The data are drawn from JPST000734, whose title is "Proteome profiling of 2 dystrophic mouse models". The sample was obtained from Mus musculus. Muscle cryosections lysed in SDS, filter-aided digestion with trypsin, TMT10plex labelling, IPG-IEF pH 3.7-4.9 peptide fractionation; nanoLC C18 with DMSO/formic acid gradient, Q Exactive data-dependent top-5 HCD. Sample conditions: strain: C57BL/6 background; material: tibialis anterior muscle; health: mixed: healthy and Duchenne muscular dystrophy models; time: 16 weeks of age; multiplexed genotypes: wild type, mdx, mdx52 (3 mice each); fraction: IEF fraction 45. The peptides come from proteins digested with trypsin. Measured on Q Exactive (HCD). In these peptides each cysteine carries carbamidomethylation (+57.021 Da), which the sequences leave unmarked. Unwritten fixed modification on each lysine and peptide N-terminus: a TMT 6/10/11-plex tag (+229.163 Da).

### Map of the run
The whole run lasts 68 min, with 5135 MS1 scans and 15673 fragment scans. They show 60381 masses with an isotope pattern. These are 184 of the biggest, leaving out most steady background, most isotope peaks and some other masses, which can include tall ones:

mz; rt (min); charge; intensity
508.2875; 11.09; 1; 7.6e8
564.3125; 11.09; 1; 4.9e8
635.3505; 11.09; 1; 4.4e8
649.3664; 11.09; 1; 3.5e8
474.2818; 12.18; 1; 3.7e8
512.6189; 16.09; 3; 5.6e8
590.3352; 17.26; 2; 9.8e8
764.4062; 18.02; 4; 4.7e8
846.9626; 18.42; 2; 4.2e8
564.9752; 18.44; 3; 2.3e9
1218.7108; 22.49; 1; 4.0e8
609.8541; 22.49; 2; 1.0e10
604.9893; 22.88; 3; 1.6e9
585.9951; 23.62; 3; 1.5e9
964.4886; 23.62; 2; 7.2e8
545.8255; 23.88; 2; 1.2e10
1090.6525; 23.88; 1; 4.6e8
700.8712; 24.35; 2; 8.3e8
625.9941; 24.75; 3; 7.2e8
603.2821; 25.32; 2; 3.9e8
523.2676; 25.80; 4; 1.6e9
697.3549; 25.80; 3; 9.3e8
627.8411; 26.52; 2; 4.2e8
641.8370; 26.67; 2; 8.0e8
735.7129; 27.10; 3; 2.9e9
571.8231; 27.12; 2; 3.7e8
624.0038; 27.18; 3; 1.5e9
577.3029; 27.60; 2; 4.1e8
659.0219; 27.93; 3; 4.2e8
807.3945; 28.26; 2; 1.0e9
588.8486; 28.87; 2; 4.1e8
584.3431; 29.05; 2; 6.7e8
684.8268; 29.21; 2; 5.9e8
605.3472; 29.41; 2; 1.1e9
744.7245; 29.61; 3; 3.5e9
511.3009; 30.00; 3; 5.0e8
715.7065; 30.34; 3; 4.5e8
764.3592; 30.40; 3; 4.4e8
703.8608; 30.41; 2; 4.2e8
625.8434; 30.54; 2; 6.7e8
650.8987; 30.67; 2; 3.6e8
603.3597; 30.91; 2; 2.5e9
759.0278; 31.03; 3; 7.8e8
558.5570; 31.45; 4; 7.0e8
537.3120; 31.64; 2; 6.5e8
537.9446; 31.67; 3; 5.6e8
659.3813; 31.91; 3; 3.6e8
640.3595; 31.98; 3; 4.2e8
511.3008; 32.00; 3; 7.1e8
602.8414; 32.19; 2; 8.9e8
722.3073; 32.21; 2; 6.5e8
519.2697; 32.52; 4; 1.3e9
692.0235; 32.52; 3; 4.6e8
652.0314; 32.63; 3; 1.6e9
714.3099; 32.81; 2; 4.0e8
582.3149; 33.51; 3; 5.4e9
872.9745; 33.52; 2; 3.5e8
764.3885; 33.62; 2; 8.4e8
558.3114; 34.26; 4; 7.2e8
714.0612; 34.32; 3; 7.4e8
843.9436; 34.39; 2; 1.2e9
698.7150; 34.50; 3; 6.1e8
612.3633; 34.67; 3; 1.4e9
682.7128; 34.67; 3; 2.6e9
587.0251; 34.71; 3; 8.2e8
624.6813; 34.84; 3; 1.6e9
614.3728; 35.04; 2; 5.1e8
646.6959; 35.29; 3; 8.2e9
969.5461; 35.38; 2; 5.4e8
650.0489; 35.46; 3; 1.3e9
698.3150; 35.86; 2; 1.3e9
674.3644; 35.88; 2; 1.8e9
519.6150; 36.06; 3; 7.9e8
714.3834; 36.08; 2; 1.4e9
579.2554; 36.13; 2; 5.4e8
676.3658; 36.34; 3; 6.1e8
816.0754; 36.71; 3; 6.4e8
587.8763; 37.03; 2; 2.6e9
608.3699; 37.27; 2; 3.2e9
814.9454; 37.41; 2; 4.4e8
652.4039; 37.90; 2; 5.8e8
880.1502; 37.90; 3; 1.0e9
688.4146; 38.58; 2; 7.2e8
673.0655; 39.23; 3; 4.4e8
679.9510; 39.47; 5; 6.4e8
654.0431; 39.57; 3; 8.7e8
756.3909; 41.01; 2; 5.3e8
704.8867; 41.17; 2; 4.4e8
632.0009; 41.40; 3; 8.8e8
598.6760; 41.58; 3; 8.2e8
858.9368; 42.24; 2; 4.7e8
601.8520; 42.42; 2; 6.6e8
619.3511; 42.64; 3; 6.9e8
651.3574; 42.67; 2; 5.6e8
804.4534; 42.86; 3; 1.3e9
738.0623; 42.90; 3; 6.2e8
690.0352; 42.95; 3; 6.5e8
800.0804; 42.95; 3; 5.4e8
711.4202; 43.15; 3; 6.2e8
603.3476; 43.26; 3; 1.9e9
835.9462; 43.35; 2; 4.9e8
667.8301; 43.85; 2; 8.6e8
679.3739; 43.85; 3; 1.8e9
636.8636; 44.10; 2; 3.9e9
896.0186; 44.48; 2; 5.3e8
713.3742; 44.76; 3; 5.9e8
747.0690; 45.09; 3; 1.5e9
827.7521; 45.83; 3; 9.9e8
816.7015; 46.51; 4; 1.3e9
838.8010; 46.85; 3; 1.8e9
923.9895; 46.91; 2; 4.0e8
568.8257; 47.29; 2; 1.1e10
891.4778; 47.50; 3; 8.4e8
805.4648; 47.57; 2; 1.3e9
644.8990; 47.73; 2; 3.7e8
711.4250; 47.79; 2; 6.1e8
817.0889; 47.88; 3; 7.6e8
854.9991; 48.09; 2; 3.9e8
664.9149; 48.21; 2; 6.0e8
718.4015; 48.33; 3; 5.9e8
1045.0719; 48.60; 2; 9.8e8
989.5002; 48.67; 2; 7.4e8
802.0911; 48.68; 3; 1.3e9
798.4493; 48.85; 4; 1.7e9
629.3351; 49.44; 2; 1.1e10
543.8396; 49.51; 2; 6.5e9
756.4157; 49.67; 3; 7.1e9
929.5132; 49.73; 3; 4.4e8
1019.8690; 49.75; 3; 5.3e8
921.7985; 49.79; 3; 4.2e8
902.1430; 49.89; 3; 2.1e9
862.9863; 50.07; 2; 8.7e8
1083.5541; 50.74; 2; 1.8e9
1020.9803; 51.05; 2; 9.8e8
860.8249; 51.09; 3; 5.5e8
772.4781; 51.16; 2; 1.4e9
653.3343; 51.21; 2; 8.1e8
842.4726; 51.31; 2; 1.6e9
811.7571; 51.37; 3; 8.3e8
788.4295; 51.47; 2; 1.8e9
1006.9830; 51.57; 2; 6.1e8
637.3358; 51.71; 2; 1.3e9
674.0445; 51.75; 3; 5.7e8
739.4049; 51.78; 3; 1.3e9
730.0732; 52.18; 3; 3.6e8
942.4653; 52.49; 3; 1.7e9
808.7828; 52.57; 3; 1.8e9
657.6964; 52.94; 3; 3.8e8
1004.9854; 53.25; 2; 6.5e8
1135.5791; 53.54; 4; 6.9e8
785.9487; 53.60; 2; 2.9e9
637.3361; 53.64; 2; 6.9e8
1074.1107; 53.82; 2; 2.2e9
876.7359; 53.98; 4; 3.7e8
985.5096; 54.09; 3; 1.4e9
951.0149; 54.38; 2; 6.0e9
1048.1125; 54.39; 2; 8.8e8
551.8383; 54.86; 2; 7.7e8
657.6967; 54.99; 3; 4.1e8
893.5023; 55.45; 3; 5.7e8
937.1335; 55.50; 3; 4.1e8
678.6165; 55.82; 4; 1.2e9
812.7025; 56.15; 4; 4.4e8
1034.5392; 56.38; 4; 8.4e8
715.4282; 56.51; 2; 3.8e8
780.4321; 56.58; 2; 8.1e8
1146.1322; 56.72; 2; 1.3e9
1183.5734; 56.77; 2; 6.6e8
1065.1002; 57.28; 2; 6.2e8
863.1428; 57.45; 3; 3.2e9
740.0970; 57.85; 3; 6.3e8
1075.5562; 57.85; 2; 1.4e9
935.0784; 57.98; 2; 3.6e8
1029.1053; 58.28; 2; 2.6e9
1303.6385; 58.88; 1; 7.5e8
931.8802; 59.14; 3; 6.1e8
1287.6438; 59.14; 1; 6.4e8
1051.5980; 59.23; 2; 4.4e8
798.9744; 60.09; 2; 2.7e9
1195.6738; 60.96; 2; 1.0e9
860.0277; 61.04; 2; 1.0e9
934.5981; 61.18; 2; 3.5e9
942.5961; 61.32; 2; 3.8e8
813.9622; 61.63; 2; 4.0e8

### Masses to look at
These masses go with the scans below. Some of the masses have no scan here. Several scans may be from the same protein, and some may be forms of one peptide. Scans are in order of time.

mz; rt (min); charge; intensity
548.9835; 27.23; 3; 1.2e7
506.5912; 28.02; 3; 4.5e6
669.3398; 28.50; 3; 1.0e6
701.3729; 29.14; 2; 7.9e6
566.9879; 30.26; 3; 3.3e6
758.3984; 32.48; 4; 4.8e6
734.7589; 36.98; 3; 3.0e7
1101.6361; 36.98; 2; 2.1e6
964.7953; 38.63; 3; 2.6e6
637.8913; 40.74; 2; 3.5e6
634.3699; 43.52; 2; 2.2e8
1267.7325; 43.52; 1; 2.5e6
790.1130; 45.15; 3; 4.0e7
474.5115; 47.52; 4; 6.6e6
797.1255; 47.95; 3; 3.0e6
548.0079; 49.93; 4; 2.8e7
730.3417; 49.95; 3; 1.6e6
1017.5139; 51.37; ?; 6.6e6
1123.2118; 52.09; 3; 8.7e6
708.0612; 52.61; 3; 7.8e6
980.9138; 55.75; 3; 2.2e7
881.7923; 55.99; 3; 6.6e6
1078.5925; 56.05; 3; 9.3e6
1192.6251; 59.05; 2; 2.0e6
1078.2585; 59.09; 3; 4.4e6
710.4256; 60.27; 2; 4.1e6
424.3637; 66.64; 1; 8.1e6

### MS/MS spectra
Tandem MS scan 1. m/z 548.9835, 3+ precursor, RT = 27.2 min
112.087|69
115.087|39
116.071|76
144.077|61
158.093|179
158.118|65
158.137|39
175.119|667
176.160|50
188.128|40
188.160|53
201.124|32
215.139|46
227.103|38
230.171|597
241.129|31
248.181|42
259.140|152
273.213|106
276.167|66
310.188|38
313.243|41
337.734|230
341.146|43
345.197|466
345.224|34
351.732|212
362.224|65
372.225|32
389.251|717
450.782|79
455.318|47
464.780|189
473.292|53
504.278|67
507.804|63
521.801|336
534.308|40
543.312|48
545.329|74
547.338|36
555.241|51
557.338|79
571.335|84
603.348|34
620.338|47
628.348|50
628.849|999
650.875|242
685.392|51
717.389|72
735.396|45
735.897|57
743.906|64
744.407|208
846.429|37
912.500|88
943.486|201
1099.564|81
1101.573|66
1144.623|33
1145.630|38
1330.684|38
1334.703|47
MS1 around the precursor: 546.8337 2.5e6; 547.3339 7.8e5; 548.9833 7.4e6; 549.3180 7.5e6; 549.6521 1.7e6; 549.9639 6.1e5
Proposed peptide: DKPENVDITR
Assignment confidence: 0.99
From: 6-phosphofructo-2-kinase/fructose-2,6-bisphosphatase 1 (Pfkfb1, P70266)
Assigned peaks: 112.087 [imm(R-NH3)], 158.093 [y1-NH3+], 175.119 [y1+], 215.139 [int(IT)], 227.103 [int(PE)], 230.171 [cleaved tag], 259.140 [y2-NH3+], 276.167 [y2+], 341.146 [int(PEN)], 345.197 [b1+], 351.732 [b2++], 372.225 [y3-NH3+], 389.251 [y3+], 455.318 [int(KP)], 464.780 [b4++], 504.278 [y4+], 521.801 [b5++], 543.312 [p-NH3+++], 555.241 [int(PENVD)], 571.335 [b6++], 603.348 [y5+], 620.338 [b7-NH3++], 628.849 [b7++], 650.875 [y9++], 685.392 [b8++], 717.389 [y6+], 846.429 [y7+], 943.486 [y8+]

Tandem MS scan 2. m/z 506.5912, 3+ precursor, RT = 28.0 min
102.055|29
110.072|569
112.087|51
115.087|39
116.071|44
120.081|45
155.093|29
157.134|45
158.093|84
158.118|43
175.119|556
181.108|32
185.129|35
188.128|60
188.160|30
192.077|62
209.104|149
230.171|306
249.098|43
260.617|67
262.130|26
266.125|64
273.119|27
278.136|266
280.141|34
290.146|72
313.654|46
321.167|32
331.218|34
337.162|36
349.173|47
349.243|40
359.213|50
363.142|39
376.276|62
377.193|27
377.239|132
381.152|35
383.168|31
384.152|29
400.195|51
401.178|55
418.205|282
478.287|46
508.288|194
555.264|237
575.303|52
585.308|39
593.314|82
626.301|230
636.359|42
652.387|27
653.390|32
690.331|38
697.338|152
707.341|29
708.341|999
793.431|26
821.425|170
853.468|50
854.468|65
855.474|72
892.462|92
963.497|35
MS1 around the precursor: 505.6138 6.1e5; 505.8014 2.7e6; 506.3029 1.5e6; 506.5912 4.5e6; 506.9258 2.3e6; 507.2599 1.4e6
Proposed peptide: FESDLAAHQDR
Assignment confidence: 0.99
From: Alpha-actinin-3 (Actn3, O88990) (or a close relative)
Assigned peaks: 102.055 [imm(E)], 110.072 [imm(H)], 112.087 [imm(R-NH3)], 120.081 [imm(F)], 157.134 [int(LA-CO)], 158.093 [y1-NH3+], 175.119 [y1+], 181.108 [int(AH-CO)], 185.129 [int(LA)], 209.104 [int(AH)], 230.171 [cleaved tag], 266.125 [int(HQ)], 273.119 [y2-NH3+], 278.136 [y4++], 280.141 [int(AAH)], 290.146 [y2+], 313.654 [y5++], 337.162 [int(AHQ)], 349.173 [y6++], 349.243 [a1+], 377.239 [b1+], 381.152 [int(HQD)], 400.195 [y3-H2O+], 401.178 [y3-NH3+], 418.205 [y3+], 478.287 [a2+], 555.264 [y4+], 575.303 [b3-H2O+], 593.314 [b3+], 626.301 [y5+], 690.331 [b4-H2O+], 697.338 [y6+], 708.341 [b4+], 793.431 [a5+], 821.425 [b5+], 892.462 [b6+], 963.497 [b7+]

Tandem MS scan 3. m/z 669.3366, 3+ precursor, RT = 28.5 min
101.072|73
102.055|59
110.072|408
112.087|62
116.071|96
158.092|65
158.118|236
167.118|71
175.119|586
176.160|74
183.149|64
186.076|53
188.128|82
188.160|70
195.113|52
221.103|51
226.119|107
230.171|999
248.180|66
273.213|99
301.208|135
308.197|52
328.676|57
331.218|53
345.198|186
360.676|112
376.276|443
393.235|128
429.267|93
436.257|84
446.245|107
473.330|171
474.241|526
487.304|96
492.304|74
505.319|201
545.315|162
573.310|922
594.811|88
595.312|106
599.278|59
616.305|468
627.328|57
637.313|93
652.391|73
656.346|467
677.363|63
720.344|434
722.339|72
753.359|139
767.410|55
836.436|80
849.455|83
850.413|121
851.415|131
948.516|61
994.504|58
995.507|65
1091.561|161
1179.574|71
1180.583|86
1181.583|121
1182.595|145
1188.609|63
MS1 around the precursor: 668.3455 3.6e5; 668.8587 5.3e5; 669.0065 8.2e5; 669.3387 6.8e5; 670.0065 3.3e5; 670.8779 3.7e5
Proposed peptide: DEVM[Oxidation]PPPLQHPQTDR as its M+1 isotope
Assignment confidence: 0.90
From: Striatin-interacting protein 1 (Strip1, Q8C079)
Assigned peaks: 101.072 [imm(Q)], 102.055 [imm(E)], 110.072 [imm(H)], 112.087 [imm(R-NH3)], 158.092 [y1-NH3+], 167.118 [int(PP-CO)], 175.119 [y1+], 195.113 [int(PP)], 226.119 [int(PQ)], 230.171 [cleaved tag], 308.197 [int(PPL)], 345.198 [b1+], 436.257 [int(PPLQ)], 446.245 [a2+], 474.241 [b2+], 545.315 [a3+], 573.310 [b3+], 594.811 [y10++], 595.312 [y10++ isotope], 599.278 [y5-NH3+], 616.305 [y5+], 656.346 [b4-CH4SO+], 720.344 [b4+], 753.359 [y6+], 994.504 [y8+], 995.507 [y8+ isotope], 1091.561 [y9+], 1188.609 [y10+]

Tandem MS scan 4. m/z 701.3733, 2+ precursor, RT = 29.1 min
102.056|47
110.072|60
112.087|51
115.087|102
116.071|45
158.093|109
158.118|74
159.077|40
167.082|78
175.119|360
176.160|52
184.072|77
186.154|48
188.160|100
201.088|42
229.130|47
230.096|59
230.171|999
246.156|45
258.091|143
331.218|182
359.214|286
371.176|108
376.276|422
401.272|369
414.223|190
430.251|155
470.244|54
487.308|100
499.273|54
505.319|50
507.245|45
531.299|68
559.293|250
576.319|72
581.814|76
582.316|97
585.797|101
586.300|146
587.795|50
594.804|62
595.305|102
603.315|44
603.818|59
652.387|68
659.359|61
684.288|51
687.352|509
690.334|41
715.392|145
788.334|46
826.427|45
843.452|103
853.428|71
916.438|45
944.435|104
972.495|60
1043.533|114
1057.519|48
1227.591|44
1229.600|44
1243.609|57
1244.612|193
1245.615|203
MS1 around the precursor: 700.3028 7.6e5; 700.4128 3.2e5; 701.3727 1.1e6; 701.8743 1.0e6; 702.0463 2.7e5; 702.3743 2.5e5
Proposed peptide: EAEQPCLVAR
Assignment confidence: 0.99
From: Opioid growth factor receptor (Ogfr, Q99PG2)
Assigned peaks: 102.056 [imm(E)], 112.087 [imm(R-NH3)], 158.093 [y1-NH3+], 175.119 [y1+], 229.130 [y2-NH3+], 230.171 [cleaved tag], 246.156 [y2+], 331.218 [a1+], 359.214 [b1+], 371.176 [int(PCL)], 430.251 [b2+], 470.244 [int(PCLV)], 531.299 [a3+], 559.293 [b3+], 659.359 [a4+], 687.352 [b4+], 715.392 [y6+], 826.427 [y7-NH3+], 843.452 [y7+], 916.438 [a6+], 944.435 [b6+], 972.495 [y8+], 1043.533 [y9+], 1057.519 [b7+]

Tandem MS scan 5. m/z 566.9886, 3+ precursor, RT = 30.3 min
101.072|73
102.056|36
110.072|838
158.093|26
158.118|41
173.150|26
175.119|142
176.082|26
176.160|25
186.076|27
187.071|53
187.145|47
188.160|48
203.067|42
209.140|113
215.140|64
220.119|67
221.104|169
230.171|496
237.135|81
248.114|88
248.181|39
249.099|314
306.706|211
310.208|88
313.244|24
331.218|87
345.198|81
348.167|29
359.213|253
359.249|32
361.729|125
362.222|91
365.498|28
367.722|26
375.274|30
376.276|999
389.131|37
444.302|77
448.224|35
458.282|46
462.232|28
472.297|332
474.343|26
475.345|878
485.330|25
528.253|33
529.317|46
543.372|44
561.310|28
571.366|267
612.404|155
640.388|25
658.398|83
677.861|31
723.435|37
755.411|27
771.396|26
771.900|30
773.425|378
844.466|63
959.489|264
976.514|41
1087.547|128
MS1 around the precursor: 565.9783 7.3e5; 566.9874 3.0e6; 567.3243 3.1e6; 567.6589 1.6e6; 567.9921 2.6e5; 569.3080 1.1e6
Proposed peptide: ELVSDAN[Deamidated]QHVK
Assignment confidence: 0.95
From: Serine/threonine-protein phosphatase 2A 65 kDa regulatory subunit A alpha isoform (Ppp2r1a, Q76MZ3)
Assigned peaks: 101.072 [imm(Q)], 102.056 [imm(E)], 110.072 [imm(H)], 187.071 [int(DA)], 203.067 [int(SD)], 209.140 [int(HV-CO)], 230.171 [cleaved tag], 237.135 [int(HV)], 306.706 [y3++], 331.218 [a1+], 359.213 [b1+], 359.249 [y1-NH3+], 362.222 [y4-NH3++], 376.276 [y1+], 389.131 [int(SDAN[Deamidated])], 444.302 [a2+], 472.297 [b2+], 475.345 [y2+], 543.372 [a3+], 561.310 [p-NH3+++], 571.366 [b3+], 612.404 [y3+], 640.388 [b4-H2O+], 658.398 [b4+], 723.435 [y4-NH3+], 755.411 [b5-H2O+], 773.425 [b5+], 844.466 [b6+], 959.489 [b7+], 1087.547 [b8+]

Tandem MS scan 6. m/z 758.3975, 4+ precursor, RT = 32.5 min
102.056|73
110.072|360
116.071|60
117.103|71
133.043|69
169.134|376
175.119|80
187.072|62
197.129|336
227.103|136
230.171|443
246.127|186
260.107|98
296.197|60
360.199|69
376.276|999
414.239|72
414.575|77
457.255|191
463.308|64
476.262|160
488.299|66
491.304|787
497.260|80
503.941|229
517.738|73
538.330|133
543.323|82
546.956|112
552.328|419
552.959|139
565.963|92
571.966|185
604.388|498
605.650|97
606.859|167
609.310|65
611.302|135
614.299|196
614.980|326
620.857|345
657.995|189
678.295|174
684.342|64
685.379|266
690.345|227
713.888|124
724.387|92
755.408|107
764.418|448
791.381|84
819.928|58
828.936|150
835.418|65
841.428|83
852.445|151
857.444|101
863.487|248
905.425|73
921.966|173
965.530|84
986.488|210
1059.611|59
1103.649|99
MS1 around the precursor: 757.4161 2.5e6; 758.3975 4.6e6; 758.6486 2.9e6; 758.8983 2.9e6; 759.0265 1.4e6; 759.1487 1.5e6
Proposed peptide: KETASQHEGTEGEEPVVCLDK
Assignment confidence: 0.99
From: Sickle tail protein (Skt, A2AQ25)
Assigned peaks: 102.056 [imm(E)], 110.072 [imm(H)], 133.043 [imm(C(cam))], 169.134 [int(PV-CO)], 187.072 [int(EG)], 197.129 [int(PV)], 227.103 [int(EP)], 230.171 [cleaved tag], 260.107 [int(VC)], 296.197 [int(PVV)], 376.276 [y1+], 414.239 [b7+++], 414.575 [b7+++ isotope], 457.255 [b8+++], 476.262 [b9+++], 488.299 [b5++], 491.304 [y2+], 543.323 [b6-H2O++], 552.328 [b6++], 552.959 [b11+++], 571.966 [b12+++], 604.388 [y3+], 614.980 [b13+++], 620.857 [b7++], 657.995 [b14+++], 684.342 [int(PVVCLD)], 685.379 [b8++], 690.345 [b15+++], 713.888 [b9++], 755.408 [b10-H2O++], 764.418 [y4+], 819.928 [b11-H2O++], 828.936 [b11++], 857.444 [b12++], 863.487 [y5+], 921.966 [b13++], 986.488 [b14++], 1059.611 [y7+], 1103.649 [b6+]
Probably co-isolated: M[Oxidation]EGDLNEM[Oxidation]EIQLNHANR [z=3] - 175.119 [y1+], 360.199 [y3+], 497.260 [y4+], 611.302 [y5+], 678.295 [b4+], 724.387 [y6+], 791.381 [b5+], 852.445 [y7+], 905.425 [b6+], 965.530 [y8+]

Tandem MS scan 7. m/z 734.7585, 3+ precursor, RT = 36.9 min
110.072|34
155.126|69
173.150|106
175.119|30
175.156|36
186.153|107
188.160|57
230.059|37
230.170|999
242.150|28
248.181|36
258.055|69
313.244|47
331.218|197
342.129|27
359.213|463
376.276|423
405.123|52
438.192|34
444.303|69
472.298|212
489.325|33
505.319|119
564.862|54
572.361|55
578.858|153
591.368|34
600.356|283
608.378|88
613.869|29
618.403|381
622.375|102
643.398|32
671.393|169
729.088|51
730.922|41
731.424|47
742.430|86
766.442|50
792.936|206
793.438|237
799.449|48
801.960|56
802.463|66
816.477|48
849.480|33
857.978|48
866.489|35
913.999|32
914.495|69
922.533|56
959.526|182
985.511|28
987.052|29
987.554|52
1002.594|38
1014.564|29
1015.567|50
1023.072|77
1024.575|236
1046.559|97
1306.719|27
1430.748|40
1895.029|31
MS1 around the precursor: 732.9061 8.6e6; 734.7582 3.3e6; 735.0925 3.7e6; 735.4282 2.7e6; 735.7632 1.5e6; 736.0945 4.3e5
Proposed peptide: ELQAAGKSPEDLEK
Assignment confidence: 0.99
From: Glucose-6-phosphate isomerase (Gpi, P06745)
Assigned peaks: 230.170 [cleaved tag], 242.150 [int(LQ)], 331.218 [a1+], 342.129 [int(PED)], 359.213 [b1+], 376.276 [y1+], 444.303 [a2+], 472.298 [b2+], 505.319 [y2+], 572.361 [a3+], 578.858 [b7++], 600.356 [b3+], 618.403 [y3+], 622.375 [b8++], 643.398 [a4+], 671.393 [b4+], 729.088 [p-NH3+++], 730.922 [y9++], 731.424 [y9++ isotope], 742.430 [b5+], 766.442 [y10++], 792.936 [b11++], 793.438 [b11++ isotope], 799.449 [b6+], 801.960 [y11++], 802.463 [y11++ isotope], 849.480 [b12++], 913.999 [b13++], 914.495 [b13++ isotope], 922.533 [y13++], 959.526 [y6+], 1046.559 [y7+]

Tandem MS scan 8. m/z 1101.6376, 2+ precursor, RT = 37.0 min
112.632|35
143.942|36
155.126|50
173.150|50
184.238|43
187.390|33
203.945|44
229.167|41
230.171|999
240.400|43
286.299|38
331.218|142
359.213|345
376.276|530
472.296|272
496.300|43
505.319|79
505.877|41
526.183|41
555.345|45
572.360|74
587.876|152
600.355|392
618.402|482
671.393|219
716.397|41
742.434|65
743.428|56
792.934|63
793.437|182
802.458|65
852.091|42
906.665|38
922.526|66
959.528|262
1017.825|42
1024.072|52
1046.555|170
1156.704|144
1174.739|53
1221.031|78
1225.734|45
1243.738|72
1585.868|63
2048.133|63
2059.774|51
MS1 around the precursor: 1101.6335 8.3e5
Same neutral mass as scan 7, at another charge and at about the same time. The peaks in common include that scan's b5+, b11++, y1+, y2+, y3+, y6+, y7+ and y13++.
Proposed peptide: ELQAAGKSPEDLEK
Assignment confidence: 0.99
From: Glucose-6-phosphate isomerase (Gpi, P06745)
Assigned peaks: 230.171 [cleaved tag], 331.218 [a1+], 359.213 [b1+], 376.276 [y1+], 472.296 [b2+], 505.319 [y2+], 572.360 [a3+], 600.355 [b3+], 618.402 [y3+], 671.393 [b4+], 716.397 [y4-NH3+], 742.434 [b5+], 792.934 [b11++], 793.437 [y11-NH3++], 922.526 [y13++], 959.528 [y6+], 1046.555 [y7+], 1156.704 [b7+], 1225.734 [b8-H2O+], 1243.738 [b8+], 1585.868 [y11-NH3+]

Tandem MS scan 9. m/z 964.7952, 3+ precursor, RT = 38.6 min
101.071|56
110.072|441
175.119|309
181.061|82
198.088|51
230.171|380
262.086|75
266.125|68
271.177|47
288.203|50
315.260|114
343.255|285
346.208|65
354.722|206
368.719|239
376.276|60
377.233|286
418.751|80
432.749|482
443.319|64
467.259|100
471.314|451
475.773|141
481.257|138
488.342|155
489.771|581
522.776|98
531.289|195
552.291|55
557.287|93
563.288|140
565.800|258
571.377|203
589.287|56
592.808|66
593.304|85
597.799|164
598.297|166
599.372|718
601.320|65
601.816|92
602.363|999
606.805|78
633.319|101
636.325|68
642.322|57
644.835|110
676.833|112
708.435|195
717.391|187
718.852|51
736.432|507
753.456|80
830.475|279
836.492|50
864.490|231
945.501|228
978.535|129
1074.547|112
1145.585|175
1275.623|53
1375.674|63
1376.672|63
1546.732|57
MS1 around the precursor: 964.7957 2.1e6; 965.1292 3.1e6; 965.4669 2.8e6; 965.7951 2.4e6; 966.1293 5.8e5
Proposed peptide: LQQHQNM[Oxidation]SASM[Oxidation]TEAEDLDGGSLLR
Assignment confidence: 0.99
From: Exocyst complex component 1 (Exoc1, Q8R3S6)
Assigned peaks: 101.071 [imm(Q)], 110.072 [imm(H)], 175.119 [y1+], 230.171 [cleaved tag], 262.086 [int(NM[Oxidation])], 266.125 [int(QH)], 271.177 [y2-NH3+], 288.203 [y2+], 315.260 [a1+], 343.255 [b1+], 368.719 [b4++], 432.749 [b5++], 443.319 [a2+], 471.314 [b2+], 481.257 [b6-NH3++], 489.771 [b6++], 563.288 [b7++], 571.377 [a3+], 597.799 [b8-H2O++], 598.297 [b8-NH3++], 599.372 [b3+], 602.363 [y6+], 606.805 [b8++], 633.319 [b9-H2O++], 642.322 [b9++], 676.833 [b10-H2O++], 708.435 [a4+], 717.391 [y7+], 736.432 [b4+], 830.475 [y8+], 836.492 [a5+], 864.490 [b5+], 945.501 [y9+], 978.535 [b6+], 1074.547 [y10+], 1145.585 [y11+], 1375.674 [y13+], 1376.672 [y13+ isotope]

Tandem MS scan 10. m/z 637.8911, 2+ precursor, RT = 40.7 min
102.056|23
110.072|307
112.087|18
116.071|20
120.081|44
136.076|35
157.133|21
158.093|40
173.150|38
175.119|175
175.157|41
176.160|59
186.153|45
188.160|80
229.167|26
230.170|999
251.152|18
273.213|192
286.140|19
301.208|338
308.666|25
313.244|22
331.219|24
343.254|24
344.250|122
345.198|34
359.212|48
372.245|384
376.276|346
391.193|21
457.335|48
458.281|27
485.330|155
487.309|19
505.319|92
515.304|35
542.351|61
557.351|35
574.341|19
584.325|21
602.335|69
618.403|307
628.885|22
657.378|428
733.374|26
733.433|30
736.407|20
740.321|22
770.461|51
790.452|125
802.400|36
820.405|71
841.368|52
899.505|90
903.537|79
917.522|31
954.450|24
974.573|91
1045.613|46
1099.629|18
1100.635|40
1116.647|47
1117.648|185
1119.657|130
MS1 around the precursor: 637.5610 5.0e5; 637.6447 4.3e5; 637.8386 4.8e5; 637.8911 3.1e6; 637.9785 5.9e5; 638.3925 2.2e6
Proposed peptide: AALGDLEK
Assignment confidence: 0.99
From: FK506-binding protein-like (Fkbpl, O35450)
Assigned peaks: 102.056 [imm(E)], 230.170 [cleaved tag], 273.213 [a1+], 286.140 [int(LGD)], 301.208 [b1+], 344.250 [a2+], 372.245 [b2+], 376.276 [y1+], 457.335 [a3+], 485.330 [b3+], 487.309 [y2-H2O+], 505.319 [y2+], 542.351 [b4+], 618.403 [y3+], 628.885 [p-H2O++], 657.378 [b5+], 733.433 [y4+], 770.461 [b6+], 790.452 [y5+], 899.505 [b7+], 903.537 [y6+], 974.573 [y7+]

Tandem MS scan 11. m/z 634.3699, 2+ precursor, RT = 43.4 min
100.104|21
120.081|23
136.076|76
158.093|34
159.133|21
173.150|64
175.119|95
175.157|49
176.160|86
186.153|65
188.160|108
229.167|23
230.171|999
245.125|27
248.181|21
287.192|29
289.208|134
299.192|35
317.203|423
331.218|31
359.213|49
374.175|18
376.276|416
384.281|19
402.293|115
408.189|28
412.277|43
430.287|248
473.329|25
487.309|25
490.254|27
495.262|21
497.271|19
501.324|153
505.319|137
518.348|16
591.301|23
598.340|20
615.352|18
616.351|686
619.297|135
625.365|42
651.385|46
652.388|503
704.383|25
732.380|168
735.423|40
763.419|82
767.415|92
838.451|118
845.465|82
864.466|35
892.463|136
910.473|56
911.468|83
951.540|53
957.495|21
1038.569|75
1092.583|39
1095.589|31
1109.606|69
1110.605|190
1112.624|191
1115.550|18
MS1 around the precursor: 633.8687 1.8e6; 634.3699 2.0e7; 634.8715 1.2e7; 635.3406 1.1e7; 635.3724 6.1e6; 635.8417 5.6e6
Proposed peptide: SLADFEK
Assignment confidence: 0.99
From: 26S proteasome non-ATPase regulatory subunit 11 (Psmd11, Q8BG32)
Assigned peaks: 120.081 [imm(F)], 230.171 [cleaved tag], 289.208 [a1+], 317.203 [b1+], 376.276 [y1+], 402.293 [a2+], 412.277 [b2-H2O+], 430.287 [b2+], 473.329 [a3+], 487.309 [y2-H2O+], 501.324 [b3+], 505.319 [y2+], 598.340 [b4-H2O+], 616.351 [b4+], 625.365 [p-H2O++], 652.388 [y3+], 735.423 [a5+], 763.419 [b5+], 767.415 [y4+], 838.451 [y5+], 864.466 [a6+], 892.463 [b6+], 951.540 [y6+]

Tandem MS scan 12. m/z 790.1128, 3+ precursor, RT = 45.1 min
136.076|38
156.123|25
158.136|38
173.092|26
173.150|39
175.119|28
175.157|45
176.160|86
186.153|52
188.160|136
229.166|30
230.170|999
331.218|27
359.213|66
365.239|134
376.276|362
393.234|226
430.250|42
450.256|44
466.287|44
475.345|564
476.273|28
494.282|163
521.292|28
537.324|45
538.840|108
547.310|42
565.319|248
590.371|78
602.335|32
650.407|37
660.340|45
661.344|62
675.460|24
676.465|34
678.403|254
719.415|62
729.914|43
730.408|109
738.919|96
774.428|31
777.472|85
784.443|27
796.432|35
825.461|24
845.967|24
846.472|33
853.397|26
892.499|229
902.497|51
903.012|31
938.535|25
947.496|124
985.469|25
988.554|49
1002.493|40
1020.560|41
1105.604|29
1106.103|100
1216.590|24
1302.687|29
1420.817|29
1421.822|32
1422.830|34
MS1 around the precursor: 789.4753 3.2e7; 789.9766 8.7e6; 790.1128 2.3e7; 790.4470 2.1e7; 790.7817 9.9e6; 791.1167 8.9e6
Proposed peptide: YTALVDQEE[Methyl]KEDVK
Assignment confidence: 0.45
Other contenders: YTALVDQE[Methyl]EKEDVK 0.45
Localization is not certain.
From: ATP synthase peripheral stalk subunit d, mitochondrial (Atp5pd, Q9DCX2)
Assigned peaks for the first candidate: 136.076 [imm(Y)], 173.092 [int(TA)], 230.170 [cleaved tag], 365.239 [a1+], 376.276 [y1+], 393.234 [b1+], 466.287 [a2+], 475.345 [y2+], 476.273 [b2-H2O+], 494.282 [b2+], 537.324 [a3+], 538.840 [y5++], 547.310 [b3-H2O+], 565.319 [b3+], 590.371 [y3+], 602.335 [int(KED)], 650.407 [a4+], 678.403 [b4+], 719.415 [y4+], 729.914 [y8-H2O++], 730.408 [y8-NH3++], 738.919 [y8++], 777.472 [b5+], 784.443 [p-NH3+++], 796.432 [y9++], 825.461 [b10++], 845.967 [y10++], 846.472 [y10++ isotope], 892.499 [b6+], 947.496 [b12++], 988.554 [y13++], 1020.560 [b7+]

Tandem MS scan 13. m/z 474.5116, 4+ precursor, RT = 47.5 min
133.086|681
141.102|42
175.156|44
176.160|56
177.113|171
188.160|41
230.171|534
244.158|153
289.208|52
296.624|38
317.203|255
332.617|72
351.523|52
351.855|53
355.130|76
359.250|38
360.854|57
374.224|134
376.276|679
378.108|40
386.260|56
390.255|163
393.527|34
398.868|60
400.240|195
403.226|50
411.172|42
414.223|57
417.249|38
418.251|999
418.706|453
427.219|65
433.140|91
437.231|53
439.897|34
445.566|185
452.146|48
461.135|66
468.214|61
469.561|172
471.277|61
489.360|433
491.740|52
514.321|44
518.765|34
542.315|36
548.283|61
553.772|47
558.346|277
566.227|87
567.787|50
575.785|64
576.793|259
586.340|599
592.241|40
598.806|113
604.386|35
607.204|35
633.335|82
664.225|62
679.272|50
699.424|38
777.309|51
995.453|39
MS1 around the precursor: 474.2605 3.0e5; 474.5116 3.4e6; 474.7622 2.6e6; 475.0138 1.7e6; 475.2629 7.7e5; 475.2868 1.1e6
Proposed peptide: STPAITLENPDIK with a calcium ion in place of two protons (+37.947 Da); the site is not settled
Assignment confidence: 0.90
From: NADH-cytochrome b5 reductase 3 (Cyb5r3, Q9DCN2)
Assigned peaks: 230.171 [cleaved tag], 289.208 [a1+], 317.203 [b1+], 359.250 [y1-NH3+], 376.276 [y1+], 390.255 [a2+], 400.240 [b2-H2O+], 418.251 [b2+], 489.360 [y2+], 491.740 [y6++], 548.283 [y7++], 558.346 [a4+], 586.340 [b4+], 598.806 [y8++], 604.386 [y3+], 699.424 [b5+]

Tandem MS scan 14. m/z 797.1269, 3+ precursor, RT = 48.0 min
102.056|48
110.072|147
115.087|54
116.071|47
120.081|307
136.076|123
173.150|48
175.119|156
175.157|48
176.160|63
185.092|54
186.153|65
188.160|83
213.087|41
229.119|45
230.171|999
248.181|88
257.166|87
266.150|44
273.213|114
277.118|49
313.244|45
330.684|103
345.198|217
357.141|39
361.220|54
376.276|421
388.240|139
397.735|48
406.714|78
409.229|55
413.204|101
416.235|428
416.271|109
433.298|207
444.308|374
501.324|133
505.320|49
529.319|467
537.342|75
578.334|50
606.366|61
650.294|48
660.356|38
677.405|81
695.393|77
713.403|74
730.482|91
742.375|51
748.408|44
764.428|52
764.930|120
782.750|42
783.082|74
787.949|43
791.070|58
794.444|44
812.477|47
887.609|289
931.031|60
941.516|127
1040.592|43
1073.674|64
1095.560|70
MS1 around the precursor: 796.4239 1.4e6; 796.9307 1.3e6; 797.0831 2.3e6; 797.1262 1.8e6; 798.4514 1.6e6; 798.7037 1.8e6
Proposed peptide: DAIPSVEVFEGEPGKK
Assignment confidence: 0.98
From: Peroxiredoxin-5, mitochondrial (Prdx5, P99029)
Assigned peaks: 102.056 [imm(E)], 120.081 [imm(F)], 185.092 [int(PS)], 229.119 [int(VE)], 230.171 [cleaved tag], 277.118 [int(FE)], 345.198 [b1+], 376.276 [y1+], 388.240 [a2+], 413.204 [int(PSVE)], 416.235 [b2+], 444.308 [y4++], 501.324 [a3+], 529.319 [b3+], 537.342 [y6++], 695.393 [b5-H2O+], 713.403 [b5+], 812.477 [b6+], 887.609 [y4+], 931.031 [y13++], 941.516 [b7+], 1040.592 [b8+], 1073.674 [y6+]

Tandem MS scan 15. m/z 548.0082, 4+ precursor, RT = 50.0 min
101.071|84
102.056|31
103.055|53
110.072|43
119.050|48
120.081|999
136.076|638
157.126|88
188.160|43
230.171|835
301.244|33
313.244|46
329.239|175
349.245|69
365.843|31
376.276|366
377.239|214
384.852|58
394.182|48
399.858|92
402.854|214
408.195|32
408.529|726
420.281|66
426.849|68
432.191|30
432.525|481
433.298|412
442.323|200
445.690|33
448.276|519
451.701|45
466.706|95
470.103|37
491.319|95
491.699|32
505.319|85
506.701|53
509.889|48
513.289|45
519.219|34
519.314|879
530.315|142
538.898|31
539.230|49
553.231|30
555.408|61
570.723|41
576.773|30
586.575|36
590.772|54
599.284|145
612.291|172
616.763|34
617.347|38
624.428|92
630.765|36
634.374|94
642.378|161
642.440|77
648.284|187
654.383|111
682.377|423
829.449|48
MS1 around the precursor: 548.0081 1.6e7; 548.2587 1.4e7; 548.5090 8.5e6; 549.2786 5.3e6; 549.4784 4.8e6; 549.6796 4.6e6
Proposed peptide: FAAYFQQGDMESNGK + a calcium ion in place of two protons (+37.947 Da) (site open)
Assignment confidence: 0.90
From: Glucose-6-phosphate isomerase (Gpi, P06745)
Assigned peaks: 101.071 [imm(Q)], 120.081 [imm(F)], 136.076 [imm(Y)], 230.171 [cleaved tag], 349.245 [a1+], 376.276 [y1+], 377.239 [b1+], 420.281 [a2+], 433.298 [y2+], 448.276 [b2+], 466.706 [y6++], 491.319 [a3+], 519.314 [b3+], 530.315 [y3-NH3+], 616.763 [y9++], 617.347 [y4-NH3+], 634.374 [y4+], 654.383 [a4+], 682.377 [b4+], 829.449 [b5+]

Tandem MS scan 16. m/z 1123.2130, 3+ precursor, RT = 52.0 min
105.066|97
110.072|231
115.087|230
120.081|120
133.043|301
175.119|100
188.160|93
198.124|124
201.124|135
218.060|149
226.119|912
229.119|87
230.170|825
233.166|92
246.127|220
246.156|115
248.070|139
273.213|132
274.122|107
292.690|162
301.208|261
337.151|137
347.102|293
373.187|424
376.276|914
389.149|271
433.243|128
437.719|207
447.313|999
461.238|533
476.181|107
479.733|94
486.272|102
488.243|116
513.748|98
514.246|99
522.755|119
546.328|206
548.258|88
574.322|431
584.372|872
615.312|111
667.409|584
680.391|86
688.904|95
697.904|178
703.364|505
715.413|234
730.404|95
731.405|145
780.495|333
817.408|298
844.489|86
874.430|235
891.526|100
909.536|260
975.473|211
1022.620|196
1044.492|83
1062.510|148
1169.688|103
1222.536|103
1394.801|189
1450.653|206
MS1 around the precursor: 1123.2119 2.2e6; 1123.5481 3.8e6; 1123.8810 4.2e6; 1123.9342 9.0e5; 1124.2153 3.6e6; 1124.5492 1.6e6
Proposed peptide: ACIENGTSCIDICGEPQFLELM[Oxidation]HAK
Assignment confidence: 0.99
From: Saccharopine dehydrogenase-like oxidoreductase (Sccpdh, Q8R127)
Assigned peaks: 110.072 [imm(H)], 120.081 [imm(F)], 133.043 [imm(C(cam))], 198.124 [int(PQ-CO)], 201.124 [int(ID-CO)], 218.060 [int(CG)], 226.119 [int(PQ)], 229.119 [int(ID)], 230.170 [cleaved tag], 246.127 [int(CI-CO)], 248.070 [int(SC)], 273.213 [a1+], 274.122 [int(CI)], 292.690 [y3++], 301.208 [b1+], 347.102 [int(CGE)], 373.187 [int(PQF)], 376.276 [y1+], 389.149 [int(CID)], 433.243 [a2+], 447.313 [y2+], 461.238 [b2+], 476.181 [int(SCID)], 486.272 [int(PQFL)], 546.328 [a3+], 574.322 [b3+], 584.372 [y3+], 615.312 [int(PQFLE)], 667.409 [y4-CH4SO+], 703.364 [b4+], 731.405 [y4+], 780.495 [y5-CH4SO+], 817.408 [b5+], 844.489 [y5+], 874.430 [b6+], 909.536 [y6-CH4SO+], 975.473 [b7+], 1022.620 [y7-CH4SO+], 1044.492 [b8-H2O+], 1062.510 [b8+], 1169.688 [y8-CH4SO+], 1222.536 [b9+], 1394.801 [y10-CH4SO+], 1450.653 [b11+]

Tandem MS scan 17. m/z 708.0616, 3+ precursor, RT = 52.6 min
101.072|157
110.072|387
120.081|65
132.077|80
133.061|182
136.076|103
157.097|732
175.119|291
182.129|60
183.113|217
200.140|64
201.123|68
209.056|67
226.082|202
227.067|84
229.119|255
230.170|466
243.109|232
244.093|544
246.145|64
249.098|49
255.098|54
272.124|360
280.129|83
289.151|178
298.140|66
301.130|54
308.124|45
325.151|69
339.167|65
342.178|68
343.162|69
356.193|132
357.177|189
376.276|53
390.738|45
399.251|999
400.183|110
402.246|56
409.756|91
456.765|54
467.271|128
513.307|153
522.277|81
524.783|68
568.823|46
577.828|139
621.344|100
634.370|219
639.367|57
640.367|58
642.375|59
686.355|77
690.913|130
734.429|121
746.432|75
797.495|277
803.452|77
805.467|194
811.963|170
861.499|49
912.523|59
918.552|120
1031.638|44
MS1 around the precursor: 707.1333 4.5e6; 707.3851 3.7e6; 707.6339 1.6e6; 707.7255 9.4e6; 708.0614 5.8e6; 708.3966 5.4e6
Proposed peptide: not identified
Seems to contain ions of: YEVLALLYHEPPEDDKASQR [z=4] - 175.119 [y1+], 522.277 [b2+], 621.344 [b3+], 734.429 [b4+], 805.467 [b5+], 918.552 [b6+], 1031.638 [b7+]

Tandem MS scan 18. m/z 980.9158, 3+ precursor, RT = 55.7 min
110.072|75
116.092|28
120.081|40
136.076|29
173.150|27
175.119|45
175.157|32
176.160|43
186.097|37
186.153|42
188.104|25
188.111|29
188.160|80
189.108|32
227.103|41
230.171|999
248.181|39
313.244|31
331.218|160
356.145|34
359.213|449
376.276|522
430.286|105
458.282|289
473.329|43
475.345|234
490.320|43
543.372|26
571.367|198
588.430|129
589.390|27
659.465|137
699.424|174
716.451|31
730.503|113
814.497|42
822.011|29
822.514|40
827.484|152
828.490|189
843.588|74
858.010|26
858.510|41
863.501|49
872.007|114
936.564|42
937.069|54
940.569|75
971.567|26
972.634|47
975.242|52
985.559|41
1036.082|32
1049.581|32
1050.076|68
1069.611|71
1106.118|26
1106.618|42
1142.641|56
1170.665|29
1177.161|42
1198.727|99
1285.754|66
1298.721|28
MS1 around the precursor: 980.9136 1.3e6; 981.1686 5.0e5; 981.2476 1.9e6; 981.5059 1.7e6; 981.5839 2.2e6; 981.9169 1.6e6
Proposed peptide: EVLQQLETQKSPEELAALVK
Assignment confidence: 0.99
From: Geranylgeranyl transferase type-2 subunit alpha (Rabggta, Q9JHK4)
Assigned peaks: 227.103 [int(PE)], 230.171 [cleaved tag], 331.218 [a1+], 356.145 [int(PEE)], 359.213 [b1+], 376.276 [y1+], 430.286 [a2+], 458.282 [b2+], 475.345 [y2+], 543.372 [a3+], 571.367 [b3+], 588.430 [y3+], 659.465 [y4+], 699.424 [b4+], 730.503 [y5+], 822.011 [y11++], 822.514 [y11++ isotope], 827.484 [b5+], 828.490 [b10++], 843.588 [y6+], 863.501 [b11-NH3++], 872.007 [b11++], 936.564 [y13++], 937.069 [y13++ isotope], 940.569 [b6+], 972.634 [y7+], 975.242 [p-NH3+++], 1049.581 [b14++], 1050.076 [b14++ isotope], 1069.611 [b7+], 1106.118 [b15++], 1106.618 [b15++ isotope], 1170.665 [b8+], 1177.161 [b17++], 1198.727 [y9+], 1285.754 [y10+], 1298.721 [b9+]

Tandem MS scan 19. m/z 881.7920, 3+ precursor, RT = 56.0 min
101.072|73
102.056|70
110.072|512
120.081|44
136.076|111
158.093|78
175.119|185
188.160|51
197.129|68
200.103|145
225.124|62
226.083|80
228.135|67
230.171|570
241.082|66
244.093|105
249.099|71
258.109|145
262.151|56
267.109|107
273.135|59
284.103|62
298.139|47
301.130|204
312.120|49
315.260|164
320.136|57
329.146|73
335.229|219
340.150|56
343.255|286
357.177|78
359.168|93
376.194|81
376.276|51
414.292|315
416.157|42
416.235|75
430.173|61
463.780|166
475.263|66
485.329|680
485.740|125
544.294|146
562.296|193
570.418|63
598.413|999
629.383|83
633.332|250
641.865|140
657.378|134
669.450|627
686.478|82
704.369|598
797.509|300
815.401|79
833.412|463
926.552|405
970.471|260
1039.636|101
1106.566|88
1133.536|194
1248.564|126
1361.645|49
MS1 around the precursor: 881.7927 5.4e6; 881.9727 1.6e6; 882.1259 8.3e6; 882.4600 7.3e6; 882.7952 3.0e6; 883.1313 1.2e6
Proposed peptide: IAALAQELNELDYHEAASVNSR
Assignment confidence: 0.99
From: Alpha-actinin-3 (Actn3, O88990)
Assigned peaks: 101.072 [imm(Q)], 102.056 [imm(E)], 110.072 [imm(H)], 136.076 [imm(Y)], 158.093 [y1-NH3+], 175.119 [y1+], 200.103 [int(AQ)], 226.083 [int(NE-H2O)], 228.135 [int(LN)], 230.171 [cleaved tag], 244.093 [int(NE)], 249.099 [int(HE-H2O)], 258.109 [int(QE)], 262.151 [y2+], 267.109 [int(HE)], 273.135 [y5-NH3++], 301.130 [int(YH)], 315.260 [a1+], 329.146 [int(AQE)], 343.255 [b1+], 357.177 [int(ELN)], 359.168 [y3-NH3+], 376.194 [y3+], 414.292 [b2+], 416.157 [int(DYH)], 430.173 [int(YHE)], 475.263 [y4+], 485.329 [b3+], 485.740 [y9++], 562.296 [y5+], 570.418 [a4+], 598.413 [b4+], 633.332 [y6+], 669.450 [b5+], 704.369 [y7+], 797.509 [b6+], 815.401 [y8-H2O+], 833.412 [y8+], 926.552 [b7+], 970.471 [y9+], 1039.636 [b8+], 1133.536 [y10+], 1248.564 [y11+], 1361.645 [y12+]

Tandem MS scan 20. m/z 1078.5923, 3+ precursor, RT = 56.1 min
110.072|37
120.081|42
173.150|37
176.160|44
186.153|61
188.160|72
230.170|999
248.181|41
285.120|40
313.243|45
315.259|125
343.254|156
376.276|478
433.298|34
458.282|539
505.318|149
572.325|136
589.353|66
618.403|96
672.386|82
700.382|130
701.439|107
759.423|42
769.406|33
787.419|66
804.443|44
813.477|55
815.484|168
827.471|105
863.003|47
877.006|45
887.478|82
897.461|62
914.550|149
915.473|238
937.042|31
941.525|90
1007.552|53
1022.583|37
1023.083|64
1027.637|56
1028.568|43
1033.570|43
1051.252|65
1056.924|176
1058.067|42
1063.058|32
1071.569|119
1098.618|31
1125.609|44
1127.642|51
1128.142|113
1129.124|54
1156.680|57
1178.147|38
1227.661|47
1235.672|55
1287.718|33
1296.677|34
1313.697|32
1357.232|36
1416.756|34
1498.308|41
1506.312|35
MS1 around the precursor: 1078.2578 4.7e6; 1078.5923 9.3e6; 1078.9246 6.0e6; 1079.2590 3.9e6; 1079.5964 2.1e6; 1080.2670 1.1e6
Proposed peptide: IDNQSQPLGNKVEMEIVNM[Oxidation]LEK as its M+1 isotope
Assignment confidence: 0.90
Other contenders: IDNQSQPLGNKVEM[Oxidation]EIVNMLEK as its M+1 isotope 0.10
Localization is not certain.
From: Tropomodulin-1 (Tmod1, P49813)
Assigned peaks for the first candidate: 230.170 [cleaved tag], 315.259 [a1+], 343.254 [b1+], 376.276 [y1+], 458.282 [b2+], 505.318 [y2+], 572.325 [b3+], 618.403 [y3+], 672.386 [a4+], 700.382 [b4+], 701.439 [y4-CH4SO+], 759.423 [a5+], 769.406 [b5-H2O+], 787.419 [b5+], 815.484 [y5-CH4SO+], 827.471 [b11++], 877.006 [b12++], 887.478 [a6+], 897.461 [b6-H2O+], 914.550 [y6-CH4SO+], 915.473 [b6+], 941.525 [b13++], 1027.637 [y7-CH4SO+], 1056.924 [p-CH4SO+++], 1063.058 [b15-NH3++], 1071.569 [b15++], 1125.609 [b8+], 1156.680 [y8-CH4SO+], 1287.718 [y9-CH4SO+], 1296.677 [b10+], 1416.756 [y10-CH4SO+]

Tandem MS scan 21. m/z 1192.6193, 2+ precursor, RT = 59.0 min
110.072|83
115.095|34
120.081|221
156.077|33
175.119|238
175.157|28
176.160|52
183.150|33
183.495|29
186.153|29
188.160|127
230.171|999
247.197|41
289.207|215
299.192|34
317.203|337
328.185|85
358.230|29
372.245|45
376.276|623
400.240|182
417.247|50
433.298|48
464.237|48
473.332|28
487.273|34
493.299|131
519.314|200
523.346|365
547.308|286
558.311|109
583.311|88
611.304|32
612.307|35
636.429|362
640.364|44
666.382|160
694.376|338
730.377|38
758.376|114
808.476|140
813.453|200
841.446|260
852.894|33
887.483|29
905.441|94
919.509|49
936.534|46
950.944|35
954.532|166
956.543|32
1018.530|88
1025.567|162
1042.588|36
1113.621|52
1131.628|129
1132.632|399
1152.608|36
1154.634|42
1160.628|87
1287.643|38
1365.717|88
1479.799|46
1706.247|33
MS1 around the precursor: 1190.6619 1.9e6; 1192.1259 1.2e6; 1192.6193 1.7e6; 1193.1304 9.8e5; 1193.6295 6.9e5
Proposed peptide: SM[Oxidation]FFFLAQ[Deamidated]TEQGDIFK
Assignment confidence: 0.70
Other contenders: SM[Oxidation]FFFLAQTEQGDIFK as its M+1 isotope 0.20
The 1 Da shift has two readings: isotope or deamidation.
From: Splicing factor 3B subunit 3 (Sf3b3, Q921M3)
Assigned peaks for the first candidate: 120.081 [imm(F)], 230.171 [cleaved tag], 289.207 [a1+], 317.203 [b1+], 376.276 [y1+], 400.240 [b2-CH4SO+], 464.237 [b2+], 523.346 [y2+], 547.308 [b3-CH4SO+], 583.311 [a3+], 611.304 [b3+], 636.429 [y3+], 694.376 [b4-CH4SO+], 730.377 [a4+], 758.376 [b4+], 808.476 [y5+], 841.446 [b5-CH4SO+], 905.441 [b5+], 919.509 [y6-NH3+], 936.534 [y6+], 954.532 [b6-CH4SO+], 1018.530 [b6+], 1025.567 [b7-CH4SO+], 1479.799 [y11+]

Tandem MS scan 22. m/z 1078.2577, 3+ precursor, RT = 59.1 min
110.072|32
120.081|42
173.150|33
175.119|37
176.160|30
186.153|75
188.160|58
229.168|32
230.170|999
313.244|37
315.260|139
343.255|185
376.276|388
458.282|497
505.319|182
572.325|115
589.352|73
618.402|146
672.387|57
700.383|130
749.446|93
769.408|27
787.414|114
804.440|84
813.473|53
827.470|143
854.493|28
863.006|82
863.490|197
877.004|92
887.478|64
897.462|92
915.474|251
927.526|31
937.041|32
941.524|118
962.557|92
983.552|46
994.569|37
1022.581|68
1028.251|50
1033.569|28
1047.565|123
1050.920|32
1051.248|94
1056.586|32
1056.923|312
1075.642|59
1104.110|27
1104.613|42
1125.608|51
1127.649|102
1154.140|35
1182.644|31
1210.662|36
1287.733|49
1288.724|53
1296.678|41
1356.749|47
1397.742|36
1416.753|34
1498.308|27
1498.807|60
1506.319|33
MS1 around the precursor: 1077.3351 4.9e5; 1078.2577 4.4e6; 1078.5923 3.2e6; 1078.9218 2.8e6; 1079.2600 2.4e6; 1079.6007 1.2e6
Proposed peptide: IDNQSQPLGNKVEM[Oxidation]EIVNMLEK
Assignment confidence: 0.99
From: Tropomodulin-1 (Tmod1, P49813)
Assigned peaks: 230.170 [cleaved tag], 315.260 [a1+], 343.255 [b1+], 376.276 [y1+], 458.282 [b2+], 505.319 [y2+], 572.325 [b3+], 618.402 [y3+], 672.387 [a4+], 700.383 [b4+], 749.446 [y4+], 769.408 [b5-H2O+], 787.414 [b5+], 827.470 [b11++], 863.490 [y5+], 877.004 [b12++], 887.478 [a6+], 897.462 [b6-H2O+], 915.474 [b6+], 941.524 [b13++], 962.557 [y6+], 1056.923 [p-CH4SO+++], 1075.642 [y7+], 1125.608 [b8+], 1182.644 [b9+], 1296.678 [b10+], 1416.753 [y10-CH4SO+]

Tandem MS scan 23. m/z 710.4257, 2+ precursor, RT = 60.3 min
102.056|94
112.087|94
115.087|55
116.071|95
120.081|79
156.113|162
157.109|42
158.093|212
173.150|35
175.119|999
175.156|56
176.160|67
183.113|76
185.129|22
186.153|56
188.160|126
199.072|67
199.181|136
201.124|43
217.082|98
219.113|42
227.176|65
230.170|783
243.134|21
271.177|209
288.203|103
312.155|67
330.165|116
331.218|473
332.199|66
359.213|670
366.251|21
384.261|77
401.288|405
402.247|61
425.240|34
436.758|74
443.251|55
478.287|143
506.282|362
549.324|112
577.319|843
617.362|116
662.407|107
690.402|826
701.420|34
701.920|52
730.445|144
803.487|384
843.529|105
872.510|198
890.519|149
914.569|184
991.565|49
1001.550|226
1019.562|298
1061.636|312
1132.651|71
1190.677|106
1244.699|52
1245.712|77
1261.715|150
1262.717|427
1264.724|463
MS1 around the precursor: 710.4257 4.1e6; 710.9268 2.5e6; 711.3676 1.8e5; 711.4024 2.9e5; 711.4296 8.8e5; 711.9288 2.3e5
Proposed peptide: EFAILSELLR
Assignment confidence: 0.99
From: Ral guanine nucleotide dissociation stimulator-like 2 (Rgl2, Q61193)
Assigned peaks: 102.056 [imm(E)], 112.087 [imm(R-NH3)], 120.081 [imm(F)], 157.109 [y1-H2O+], 158.093 [y1-NH3+], 175.119 [y1+], 183.113 [int(LS-H2O)], 185.129 [int(AI)], 199.072 [int(SE-H2O)], 199.181 [int(IL-CO)], 201.124 [int(LS)], 217.082 [int(SE)], 219.113 [int(FA)], 227.176 [int(IL)], 230.170 [cleaved tag], 243.134 [int(EL)], 271.177 [y2-NH3+], 288.203 [y2+], 312.155 [int(LSE-H2O)], 330.165 [int(LSE)], 331.218 [a1+], 332.199 [int(FAI)], 359.213 [b1+], 384.261 [y3-NH3+], 401.288 [y3+], 443.251 [int(ILSE)], 478.287 [a2+], 506.282 [b2+], 549.324 [a3+], 577.319 [b3+], 617.362 [y5+], 662.407 [a4+], 690.402 [b4+], 701.420 [p-H2O++], 701.920 [p-H2O++ isotope], 730.445 [y6+], 803.487 [b5+], 843.529 [y7+], 872.510 [b6-H2O+], 890.519 [b6+], 914.569 [y8+], 991.565 [a7+], 1001.550 [b7-H2O+], 1019.562 [b7+], 1061.636 [y9+], 1132.651 [b8+]

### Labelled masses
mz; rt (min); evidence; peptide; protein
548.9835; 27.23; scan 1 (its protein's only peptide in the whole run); DKPENVDITR; Pfkfb1 (rests on one peptide)
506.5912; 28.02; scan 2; FESDLAAHQDR; Actn3 (or a close relative)
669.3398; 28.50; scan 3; DEVM[Oxidation]PPPLQHPQTDR as its M+1 isotope; Strip1
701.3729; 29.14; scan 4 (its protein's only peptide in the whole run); EAEQPCLVAR; Ogfr (rests on one peptide)
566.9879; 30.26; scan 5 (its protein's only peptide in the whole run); ELVSDAN[Deamidated]QHVK; Ppp2r1a (rests on one peptide)
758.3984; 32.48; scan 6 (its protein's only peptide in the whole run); KETASQHEGTEGEEPVVCLDK; Skt (rests on one peptide)
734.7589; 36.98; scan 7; ELQAAGKSPEDLEK; Gpi
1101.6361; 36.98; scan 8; ELQAAGKSPEDLEK; Gpi
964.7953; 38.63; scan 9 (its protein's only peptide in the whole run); LQQHQNM[Oxidation]SASM[Oxidation]TEAEDLDGGSLLR; Exoc1 (rests on one peptide)
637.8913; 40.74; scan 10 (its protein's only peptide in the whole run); AALGDLEK; Fkbpl (rests on one peptide)
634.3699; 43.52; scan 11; SLADFEK; Psmd11
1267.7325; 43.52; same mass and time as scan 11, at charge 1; SLADFEK; Psmd11
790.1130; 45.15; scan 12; YTALVDQEE[Methyl]KEDVK (site uncertain); Atp5pd
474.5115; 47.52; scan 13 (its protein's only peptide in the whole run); STPAITLENPDIK plus a calcium ion in place of two protons (+37.947 Da), site not determined; Cyb5r3 (rests on one peptide)
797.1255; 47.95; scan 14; DAIPSVEVFEGEPGKK; Prdx5
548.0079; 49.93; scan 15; FAAYFQQGDMESNGK and a calcium ion in place of two protons (+37.947 Da), position not fixed by the fragments; Gpi
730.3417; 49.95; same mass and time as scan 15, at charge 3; FAAYFQQGDMESNGK with a calcium ion in place of two protons (+37.947 Da) (unlocalised); Gpi
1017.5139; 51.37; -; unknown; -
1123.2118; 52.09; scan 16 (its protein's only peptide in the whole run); ACIENGTSCIDICGEPQFLELM[Oxidation]HAK; Sccpdh (rests on one peptide)
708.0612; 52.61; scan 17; unknown; -
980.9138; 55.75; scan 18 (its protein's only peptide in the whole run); EVLQQLETQKSPEELAALVK; Rabggta (rests on one peptide)
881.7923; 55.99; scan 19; IAALAQELNELDYHEAASVNSR; Actn3
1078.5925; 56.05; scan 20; IDNQSQPLGNKVEMEIVNM[Oxidation]LEK as its M+1 isotope (site uncertain); Tmod1
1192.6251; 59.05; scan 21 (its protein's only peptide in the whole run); SM[Oxidation]FFFLAQ[Deamidated]TEQGDIFK (uncertain); Sf3b3 (rests on one peptide)
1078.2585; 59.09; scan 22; IDNQSQPLGNKVEM[Oxidation]EIVNMLEK; Tmod1
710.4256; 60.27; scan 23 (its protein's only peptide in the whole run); EFAILSELLR; Rgl2 (rests on one peptide)
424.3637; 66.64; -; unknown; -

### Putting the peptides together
- Scans 2 and 19: 2 peptides of Alpha-actinin-3 (Actn3, O88990). These scans cover residues 453-463 and 467-488 of its 900 residues. 1 of the peptides could also come from a close relative.
- Scans 7, 8 and 15: 2 peptides of Glucose-6-phosphate isomerase (Gpi, P06745). These scans cover residues 348-362 and 448-461 of its 558 residues.